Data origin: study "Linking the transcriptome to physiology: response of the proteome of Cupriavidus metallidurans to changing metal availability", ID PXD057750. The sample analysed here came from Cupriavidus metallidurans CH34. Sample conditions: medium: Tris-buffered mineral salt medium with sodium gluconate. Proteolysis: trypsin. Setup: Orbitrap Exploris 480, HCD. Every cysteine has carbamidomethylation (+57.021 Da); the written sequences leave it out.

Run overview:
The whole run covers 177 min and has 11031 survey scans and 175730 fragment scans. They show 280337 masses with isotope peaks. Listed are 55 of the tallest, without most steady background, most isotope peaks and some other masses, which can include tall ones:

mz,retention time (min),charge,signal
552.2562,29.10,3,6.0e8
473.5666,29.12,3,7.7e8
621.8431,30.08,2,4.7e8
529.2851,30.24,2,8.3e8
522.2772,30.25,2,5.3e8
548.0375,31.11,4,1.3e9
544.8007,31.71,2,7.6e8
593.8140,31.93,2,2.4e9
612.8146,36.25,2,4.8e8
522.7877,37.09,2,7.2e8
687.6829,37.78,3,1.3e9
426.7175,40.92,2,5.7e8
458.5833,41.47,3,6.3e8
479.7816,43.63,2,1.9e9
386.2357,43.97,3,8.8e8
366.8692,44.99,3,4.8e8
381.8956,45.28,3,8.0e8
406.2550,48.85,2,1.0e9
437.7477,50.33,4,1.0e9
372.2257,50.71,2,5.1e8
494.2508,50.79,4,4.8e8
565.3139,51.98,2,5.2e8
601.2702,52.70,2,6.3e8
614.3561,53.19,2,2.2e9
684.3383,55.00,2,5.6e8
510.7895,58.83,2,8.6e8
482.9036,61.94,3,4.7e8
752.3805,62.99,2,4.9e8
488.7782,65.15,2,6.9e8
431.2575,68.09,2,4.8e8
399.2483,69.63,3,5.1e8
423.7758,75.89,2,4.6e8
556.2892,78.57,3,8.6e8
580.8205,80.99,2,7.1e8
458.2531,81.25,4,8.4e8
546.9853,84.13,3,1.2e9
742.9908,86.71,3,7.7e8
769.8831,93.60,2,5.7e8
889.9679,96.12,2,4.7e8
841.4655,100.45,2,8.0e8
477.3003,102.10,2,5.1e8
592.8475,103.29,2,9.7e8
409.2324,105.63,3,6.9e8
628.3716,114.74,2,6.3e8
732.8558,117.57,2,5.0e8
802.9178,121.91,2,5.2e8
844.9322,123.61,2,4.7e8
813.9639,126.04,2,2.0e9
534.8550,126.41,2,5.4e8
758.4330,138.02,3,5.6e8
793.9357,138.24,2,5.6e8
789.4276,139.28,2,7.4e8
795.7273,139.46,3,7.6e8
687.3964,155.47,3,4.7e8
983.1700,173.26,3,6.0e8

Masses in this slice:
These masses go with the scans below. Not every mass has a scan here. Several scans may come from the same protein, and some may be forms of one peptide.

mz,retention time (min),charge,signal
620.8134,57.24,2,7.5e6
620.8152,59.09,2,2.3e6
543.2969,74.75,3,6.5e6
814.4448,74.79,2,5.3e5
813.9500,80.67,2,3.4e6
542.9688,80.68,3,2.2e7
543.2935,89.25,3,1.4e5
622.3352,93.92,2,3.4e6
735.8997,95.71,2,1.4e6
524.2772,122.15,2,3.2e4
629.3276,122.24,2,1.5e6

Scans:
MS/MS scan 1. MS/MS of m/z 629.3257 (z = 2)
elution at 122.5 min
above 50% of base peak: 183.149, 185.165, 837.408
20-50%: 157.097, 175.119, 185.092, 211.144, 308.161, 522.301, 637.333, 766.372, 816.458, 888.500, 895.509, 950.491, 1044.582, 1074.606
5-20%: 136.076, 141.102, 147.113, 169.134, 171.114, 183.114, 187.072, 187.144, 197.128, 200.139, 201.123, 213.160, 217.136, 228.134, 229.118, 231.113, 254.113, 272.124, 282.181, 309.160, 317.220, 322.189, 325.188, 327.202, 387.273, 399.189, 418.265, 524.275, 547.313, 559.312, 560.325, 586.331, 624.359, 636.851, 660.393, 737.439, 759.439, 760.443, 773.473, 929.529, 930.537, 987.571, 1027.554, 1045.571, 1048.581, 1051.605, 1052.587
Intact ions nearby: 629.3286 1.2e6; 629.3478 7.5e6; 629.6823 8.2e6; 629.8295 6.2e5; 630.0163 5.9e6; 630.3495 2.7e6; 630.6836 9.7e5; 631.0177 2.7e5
ID: [Gln->pyro-Glu]-QVPLAEDSIFR - 99%
Source protein: Beta-lactamase family protein (Rmet_5786, Q1LB31)
Marked peaks:
- y1, 175.119
- a2, 183.114
- int PLA, 282.181
- b3, 308.161
- y2, 322.189
- y4, 522.301
- y9++, 524.275
- y5, 637.333
- y6, 766.372
- y7, 837.408
- y8, 950.491
Further peaks fit a co-eluting peptide: VINLGSLGDIVR (2+), giving b2 213.160, b3 327.202, y3 387.273, y7 759.439, y8 816.458

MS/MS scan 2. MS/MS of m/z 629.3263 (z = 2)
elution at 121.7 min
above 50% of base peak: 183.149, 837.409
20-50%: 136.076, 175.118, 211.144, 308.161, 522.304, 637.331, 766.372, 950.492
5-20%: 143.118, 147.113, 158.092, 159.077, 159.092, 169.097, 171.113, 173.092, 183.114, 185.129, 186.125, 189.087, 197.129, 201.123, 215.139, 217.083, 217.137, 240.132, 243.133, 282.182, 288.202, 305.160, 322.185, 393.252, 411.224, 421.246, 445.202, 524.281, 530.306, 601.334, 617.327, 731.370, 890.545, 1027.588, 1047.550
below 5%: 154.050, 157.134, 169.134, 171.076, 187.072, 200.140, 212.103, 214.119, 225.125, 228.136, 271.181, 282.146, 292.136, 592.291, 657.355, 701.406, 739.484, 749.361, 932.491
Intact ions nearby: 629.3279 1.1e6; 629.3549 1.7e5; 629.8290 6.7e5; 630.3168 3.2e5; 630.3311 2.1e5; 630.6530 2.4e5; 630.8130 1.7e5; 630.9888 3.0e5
Same precursor as scan 1. Shared peaks include that scan's y1, y2, y4, y5, y6, y7, y8 and y9++.
ID: [Gln->pyro-Glu]-QVPLAEDSIFR - 99%
Source protein: Beta-lactamase family protein (Rmet_5786, Q1LB31)
Marked peaks:
- int LA-CO, 157.134
- y1-NH3, 158.092
- int VP-CO, 169.134
- y1, 175.118
- a2, 183.114
- int PL-CO, 183.149
- int LA, 185.129
- int VP, 197.129
- int SI, 201.123
- int PL, 211.144
- int PLA, 282.182
- y2-NH3, 305.160
- b3, 308.161
- y2, 322.185
- a4, 393.252
- int PLAE, 411.224
- b4, 421.246
- y4, 522.304
- y9++, 524.281
- y5, 637.331
- y6, 766.372
- y7, 837.409
- y8-H2O, 932.491
- y8, 950.492
- y9, 1047.550

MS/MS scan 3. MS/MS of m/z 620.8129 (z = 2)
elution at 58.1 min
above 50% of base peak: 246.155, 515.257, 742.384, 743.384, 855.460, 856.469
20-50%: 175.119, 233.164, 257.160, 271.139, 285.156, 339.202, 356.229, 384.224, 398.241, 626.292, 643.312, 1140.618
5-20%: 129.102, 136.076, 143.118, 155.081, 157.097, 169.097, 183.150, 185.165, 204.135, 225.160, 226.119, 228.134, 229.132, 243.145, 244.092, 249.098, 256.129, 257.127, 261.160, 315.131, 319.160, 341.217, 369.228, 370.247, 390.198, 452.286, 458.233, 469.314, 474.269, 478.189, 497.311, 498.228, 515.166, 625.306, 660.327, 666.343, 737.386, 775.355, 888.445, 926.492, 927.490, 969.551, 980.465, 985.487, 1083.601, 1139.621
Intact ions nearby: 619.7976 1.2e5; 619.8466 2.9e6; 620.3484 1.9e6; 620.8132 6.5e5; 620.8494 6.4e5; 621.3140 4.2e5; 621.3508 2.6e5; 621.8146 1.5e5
ID: FINEAYIAN[Deamidated]GK - 80%; alternatively PGTPLDADALDR - 5%
The evidence is split between these peptides.
Source protein: Beta-lactamase family protein (Rmet_5786, Q1LB31), if the peptide is right
Marked peaks under the best match:
- y1-H2O, 129.102
- imm. Y, 136.076
- y2, 204.135
- a2, 233.164
- b2-H2O, 243.145
- b2, 261.160
- y3, 319.160
- y4, 390.198
- y6, 666.343
- y7, 737.386
- y9, 980.465

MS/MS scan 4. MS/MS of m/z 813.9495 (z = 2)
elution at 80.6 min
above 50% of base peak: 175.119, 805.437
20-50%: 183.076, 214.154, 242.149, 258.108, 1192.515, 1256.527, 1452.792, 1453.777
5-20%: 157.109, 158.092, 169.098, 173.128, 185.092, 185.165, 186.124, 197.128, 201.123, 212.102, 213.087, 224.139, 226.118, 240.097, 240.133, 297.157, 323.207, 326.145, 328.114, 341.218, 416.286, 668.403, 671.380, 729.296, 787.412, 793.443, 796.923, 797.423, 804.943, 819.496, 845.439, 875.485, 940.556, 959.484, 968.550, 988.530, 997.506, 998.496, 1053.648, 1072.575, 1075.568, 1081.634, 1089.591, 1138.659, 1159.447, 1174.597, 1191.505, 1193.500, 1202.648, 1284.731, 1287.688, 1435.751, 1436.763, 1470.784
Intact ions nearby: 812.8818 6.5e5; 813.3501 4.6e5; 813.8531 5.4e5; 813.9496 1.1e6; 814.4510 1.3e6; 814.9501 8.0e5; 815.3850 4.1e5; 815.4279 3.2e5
ID: RGELVLNSVLGQADR - 99%
Source protein: Beta-lactamase family protein (Rmet_5786, Q1LB31)
Marked peaks:
- y1-H2O, 157.109
- y1-NH3, 158.092
- y1, 175.119
- b3-NH3, 326.145
- b6, 668.403
- parent-H2O++, 804.943
- parent-NH3++, 805.437
- y8, 845.439
- a9, 940.556
- y9, 959.484
- b9, 968.550
- y10, 1072.575
- b10, 1081.634
- b11, 1138.659
- y12, 1284.731
- b14-NH3, 1435.751
- b14-NH3 isotope, 1436.763
- b14, 1452.792
- y14-NH3, 1453.777
- y14, 1470.784

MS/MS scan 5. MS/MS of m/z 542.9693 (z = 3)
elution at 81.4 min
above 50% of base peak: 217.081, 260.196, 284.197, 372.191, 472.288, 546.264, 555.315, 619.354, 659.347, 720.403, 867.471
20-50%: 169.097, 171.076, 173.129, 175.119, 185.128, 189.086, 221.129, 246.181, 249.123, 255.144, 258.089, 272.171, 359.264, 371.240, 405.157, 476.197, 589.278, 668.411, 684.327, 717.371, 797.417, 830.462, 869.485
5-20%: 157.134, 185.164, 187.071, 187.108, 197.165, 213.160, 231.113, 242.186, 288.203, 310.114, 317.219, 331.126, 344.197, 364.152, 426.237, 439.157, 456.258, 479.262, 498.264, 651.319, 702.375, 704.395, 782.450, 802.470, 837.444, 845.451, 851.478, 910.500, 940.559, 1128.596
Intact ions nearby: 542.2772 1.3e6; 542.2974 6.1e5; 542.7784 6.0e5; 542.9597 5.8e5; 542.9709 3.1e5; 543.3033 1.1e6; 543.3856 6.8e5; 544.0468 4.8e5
Same neutral mass as scan 4, at another charge. Recurring here: scan 4's b6, y1 and y8.
ID: RGELVLNSVLGQADR - 99%
Source protein: Beta-lactamase family protein (Rmet_5786, Q1LB31)
Marked peaks:
- y1, 175.119
- b8-H2O++, 426.237
- b4, 456.258
- y5, 546.264
- y6, 659.347
- b6, 668.411
- b7, 782.450
- y8, 845.451
- b8-H2O, 851.478
- b8, 869.485
Further peaks fit a co-eluting peptide: TDFTFTVPR (2+), giving b2 217.081, y2 272.171, b3 364.152, y3 371.240, y4 472.288, y5 619.354, y6 720.403, y7 867.471

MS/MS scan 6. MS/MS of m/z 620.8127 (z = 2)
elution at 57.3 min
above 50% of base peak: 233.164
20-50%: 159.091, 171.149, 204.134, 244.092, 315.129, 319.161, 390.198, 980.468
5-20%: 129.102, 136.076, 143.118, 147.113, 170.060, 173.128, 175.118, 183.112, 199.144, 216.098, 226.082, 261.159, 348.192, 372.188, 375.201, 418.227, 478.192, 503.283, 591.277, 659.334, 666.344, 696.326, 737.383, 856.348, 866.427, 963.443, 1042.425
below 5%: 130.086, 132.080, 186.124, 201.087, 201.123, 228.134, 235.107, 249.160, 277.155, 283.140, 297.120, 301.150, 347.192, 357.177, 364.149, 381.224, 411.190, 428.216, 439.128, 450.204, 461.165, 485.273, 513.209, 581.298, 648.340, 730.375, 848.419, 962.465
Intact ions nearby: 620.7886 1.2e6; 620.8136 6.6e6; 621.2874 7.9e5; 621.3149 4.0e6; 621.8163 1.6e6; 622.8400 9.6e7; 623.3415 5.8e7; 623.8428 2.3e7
ID: FINEAYIAN[Deamidated]GK - 99%
Source protein: Beta-lactamase family protein (Rmet_5786, Q1LB31)
Marked peaks:
- y1-H2O, 129.102
- y1-NH3, 130.086
- imm. Y, 136.076
- y1, 147.113
- y2-H2O, 186.124
- int EA, 201.087
- y2, 204.134
- int NE-CO, 216.098
- int NE-H2O, 226.082
- int IN, 228.134
- a2, 233.164
- int AY, 235.107
- int NE, 244.092
- int YI-CO, 249.160
- b2, 261.159
- int YI, 277.155
- int NEA-H2O, 297.120
- y3-H2O, 301.150
- int NEA, 315.129
- y3, 319.161
- int AYI, 348.192
- int INE, 357.177
- int EAY, 364.149
- y4-H2O, 372.188
- b3, 375.201
- y4, 390.198
- int INEA, 428.216
- int NEAY, 478.192
- y5, 503.283
- y6, 666.344
- y7, 737.383
- y8-H2O, 848.419
- y8, 866.427
- y9-H2O, 962.465
- y9-NH3, 963.443
- y9, 980.468

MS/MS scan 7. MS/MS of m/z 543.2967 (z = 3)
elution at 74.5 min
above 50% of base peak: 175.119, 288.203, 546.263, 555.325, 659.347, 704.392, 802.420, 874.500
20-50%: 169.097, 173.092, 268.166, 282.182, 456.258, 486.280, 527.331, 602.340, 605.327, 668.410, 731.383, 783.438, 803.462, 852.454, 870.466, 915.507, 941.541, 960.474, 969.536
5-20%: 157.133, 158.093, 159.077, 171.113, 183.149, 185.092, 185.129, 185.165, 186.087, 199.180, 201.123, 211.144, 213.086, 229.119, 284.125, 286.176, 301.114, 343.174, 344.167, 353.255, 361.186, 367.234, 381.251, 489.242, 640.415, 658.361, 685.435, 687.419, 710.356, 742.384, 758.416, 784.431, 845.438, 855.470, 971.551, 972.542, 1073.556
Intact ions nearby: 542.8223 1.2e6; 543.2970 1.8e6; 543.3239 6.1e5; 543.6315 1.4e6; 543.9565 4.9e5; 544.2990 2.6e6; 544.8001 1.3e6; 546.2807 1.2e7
Relative to scan 5, this peptide measures about 0.98 Da heavier. Recurring here: that scan's b4, b6, y1, y5 and y6. Shifted by that mass: scan 5's b7 to 783.438, b8 to 870.466.
ID: RGELVLN[Deamidated]SVLGQADR - 99%
Source protein: Beta-lactamase family protein (Rmet_5786, Q1LB31)
Marked peaks:
- y1-NH3, 158.093
- y1, 175.119
- b3, 343.174
- y3, 361.186
- b4, 456.258
- y4, 489.242
- a5, 527.331
- y5, 546.263
- b5, 555.325
- a6, 640.415
- y6, 659.347
- b6, 668.410
- y7, 758.416
- b7, 783.438
- b8-H2O, 852.454
- b8, 870.466
- a9, 941.541
- y9, 960.474
- b9, 969.536
- y10, 1073.556

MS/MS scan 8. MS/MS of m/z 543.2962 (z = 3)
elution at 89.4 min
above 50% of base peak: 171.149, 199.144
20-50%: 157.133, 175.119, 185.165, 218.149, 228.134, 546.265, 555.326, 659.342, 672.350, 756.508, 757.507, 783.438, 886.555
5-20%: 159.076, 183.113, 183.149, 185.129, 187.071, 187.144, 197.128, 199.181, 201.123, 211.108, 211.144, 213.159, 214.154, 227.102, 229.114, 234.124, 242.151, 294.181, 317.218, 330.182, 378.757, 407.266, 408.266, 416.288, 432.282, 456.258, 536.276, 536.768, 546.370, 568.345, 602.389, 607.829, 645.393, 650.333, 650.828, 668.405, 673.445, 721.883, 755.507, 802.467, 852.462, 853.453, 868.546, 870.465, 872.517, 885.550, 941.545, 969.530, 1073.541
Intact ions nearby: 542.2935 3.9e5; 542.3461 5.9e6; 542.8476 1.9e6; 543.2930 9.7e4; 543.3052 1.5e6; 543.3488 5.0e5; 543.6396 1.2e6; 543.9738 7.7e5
The same precursor as scan 7, but 15 min later. Shared peaks include that scan's b6, b7, b8, b9, y1, y5, y6 and y10.
ID: RGELVLN[Deamidated]SVLGQADR - 99%
Source protein: Beta-lactamase family protein (Rmet_5786, Q1LB31)
Marked peaks:
- y1, 175.119
- y6++, 330.182
- b4, 456.258
- y5, 546.265
- b5, 555.326
- y6, 659.342
- b6, 668.405
- b7, 783.438
- b8-H2O, 852.462
- b8-NH3, 853.453
- b8, 870.465
- a9, 941.545
- b9, 969.530
- y10, 1073.541

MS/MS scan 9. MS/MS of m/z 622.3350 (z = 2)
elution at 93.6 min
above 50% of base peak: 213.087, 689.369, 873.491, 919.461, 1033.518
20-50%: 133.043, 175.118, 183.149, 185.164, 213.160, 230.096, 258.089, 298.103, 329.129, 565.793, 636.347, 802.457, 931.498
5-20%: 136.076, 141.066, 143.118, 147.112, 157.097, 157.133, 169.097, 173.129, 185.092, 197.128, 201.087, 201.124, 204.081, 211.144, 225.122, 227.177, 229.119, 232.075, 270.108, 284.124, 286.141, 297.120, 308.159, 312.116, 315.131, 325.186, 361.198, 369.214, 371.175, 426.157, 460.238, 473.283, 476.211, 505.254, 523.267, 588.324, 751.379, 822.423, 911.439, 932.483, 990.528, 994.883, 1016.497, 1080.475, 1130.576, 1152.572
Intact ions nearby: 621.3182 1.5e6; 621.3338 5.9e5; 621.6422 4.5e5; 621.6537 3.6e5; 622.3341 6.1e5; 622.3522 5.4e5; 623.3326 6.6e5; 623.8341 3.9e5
ID: LPCALTQVWR - 99%
Source protein: Beta-lactamase family protein (Rmet_5786, Q1LB31)
Marked peaks:
- imm. C(cam), 133.043
- y1, 175.118
- a2, 183.149
- b2, 211.144
- int PCA, 329.129
- y2, 361.198
- b3, 371.175
- y9++, 565.793
- y4, 588.324
- y5, 689.369
- y6, 802.457
- y7, 873.491
- y8-NH3, 1016.497
- y8, 1033.518
- y9, 1130.576

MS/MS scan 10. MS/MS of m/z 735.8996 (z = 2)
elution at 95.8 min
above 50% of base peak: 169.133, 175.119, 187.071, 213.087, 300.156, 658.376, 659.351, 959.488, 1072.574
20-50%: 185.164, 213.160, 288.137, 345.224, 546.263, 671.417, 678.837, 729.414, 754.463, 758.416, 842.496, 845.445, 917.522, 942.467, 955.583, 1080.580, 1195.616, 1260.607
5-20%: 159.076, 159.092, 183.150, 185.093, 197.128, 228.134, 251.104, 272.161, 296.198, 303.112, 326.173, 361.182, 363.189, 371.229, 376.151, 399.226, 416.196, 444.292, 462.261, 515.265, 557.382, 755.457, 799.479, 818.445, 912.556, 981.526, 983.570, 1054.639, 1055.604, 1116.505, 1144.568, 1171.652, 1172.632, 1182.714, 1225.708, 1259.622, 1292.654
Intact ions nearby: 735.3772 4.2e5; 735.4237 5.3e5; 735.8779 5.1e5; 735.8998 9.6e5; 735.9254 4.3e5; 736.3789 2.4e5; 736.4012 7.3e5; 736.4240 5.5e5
Relative to scan 4, the neutral mass is about 156.10 Da lighter. The peaks in common include that scan's y1, y8, y9 and y10.
ID: GELVLNSVLGQADR - 99%
Source protein: Beta-lactamase family protein (Rmet_5786, Q1LB31)
Marked peaks:
- a2, 159.076
- y1, 175.119
- int LV-CO, 185.164
- b2, 187.071
- int LV, 213.160
- int LN, 228.134
- a3, 272.161
- b3, 300.156
- y3, 361.182
- a4, 371.229
- b4, 399.226
- y5, 546.263
- y6, 659.351
- y7, 758.416
- y8, 845.445
- y9-NH3, 942.467
- y9, 959.488
- y10, 1072.574
- y11, 1171.652
Further peaks fit a co-eluting peptide: IPDYYM[Oxidation]NLVAVR (2+), giving b3 326.173, y3 345.224, y4 444.292, y6 671.417

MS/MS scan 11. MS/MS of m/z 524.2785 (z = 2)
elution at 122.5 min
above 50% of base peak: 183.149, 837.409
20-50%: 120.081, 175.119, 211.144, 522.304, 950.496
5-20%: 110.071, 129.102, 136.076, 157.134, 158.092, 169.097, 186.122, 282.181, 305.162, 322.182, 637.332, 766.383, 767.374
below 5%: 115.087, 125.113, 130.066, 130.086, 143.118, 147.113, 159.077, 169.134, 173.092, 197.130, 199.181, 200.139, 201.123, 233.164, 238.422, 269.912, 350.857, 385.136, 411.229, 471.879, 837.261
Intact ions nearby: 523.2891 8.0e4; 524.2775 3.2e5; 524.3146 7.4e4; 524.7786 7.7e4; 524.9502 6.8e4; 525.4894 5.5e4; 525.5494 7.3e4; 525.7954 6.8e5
Compared with scan 1, the neutral mass is about 210.09 Da lighter. Shared peaks include scan 1's y1, y4, y5, y6, y7 and y8.
ID: PLAEDSIFR - 99%
Source protein: Beta-lactamase family protein (Rmet_5786, Q1LB31)
Marked peaks:
- imm. F, 120.081
- y1-NH3, 158.092
- y1, 175.119
- a2, 183.149
- int SI, 201.123
- b2, 211.144
- b3, 282.181
- y2-NH3, 305.162
- b4, 411.229
- y4, 522.304
- y5, 637.332
- y6, 766.383
- y7, 837.409
- y8, 950.496

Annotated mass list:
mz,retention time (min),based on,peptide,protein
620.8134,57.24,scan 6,FINEAYIAN[Deamidated]GK,Beta-lactamase family protein (Q1LB31)
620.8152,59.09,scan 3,FINEAYIAN[Deamidated]GK (uncertain),"Beta-lactamase family protein (Q1LB31), if the peptide is right"
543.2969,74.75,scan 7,RGELVLN[Deamidated]SVLGQADR,Beta-lactamase family protein (Q1LB31)
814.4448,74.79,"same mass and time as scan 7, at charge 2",RGELVLN[Deamidated]SVLGQADR,Beta-lactamase family protein (Q1LB31)
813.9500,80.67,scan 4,RGELVLNSVLGQADR,Beta-lactamase family protein (Q1LB31)
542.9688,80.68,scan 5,RGELVLNSVLGQADR,Beta-lactamase family protein (Q1LB31)
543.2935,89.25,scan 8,RGELVLN[Deamidated]SVLGQADR,Beta-lactamase family protein (Q1LB31)
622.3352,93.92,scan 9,LPCALTQVWR,Beta-lactamase family protein (Q1LB31)
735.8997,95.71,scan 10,GELVLNSVLGQADR,Beta-lactamase family protein (Q1LB31)
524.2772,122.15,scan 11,PLAEDSIFR,Beta-lactamase family protein (Q1LB31)
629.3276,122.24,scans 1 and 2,[Gln->pyro-Glu]-QVPLAEDSIFR,Beta-lactamase family protein (Q1LB31)

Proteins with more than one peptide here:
- Scans 1, 2, 4, 5, 6, 7, 8, 9, 10 and 11: 6 peptides of Beta-lactamase family protein (Rmet_5786, Q1LB31). These scans cover residues 22-57 and 60-70 of its 420 residues. Scan 3 may belong here too.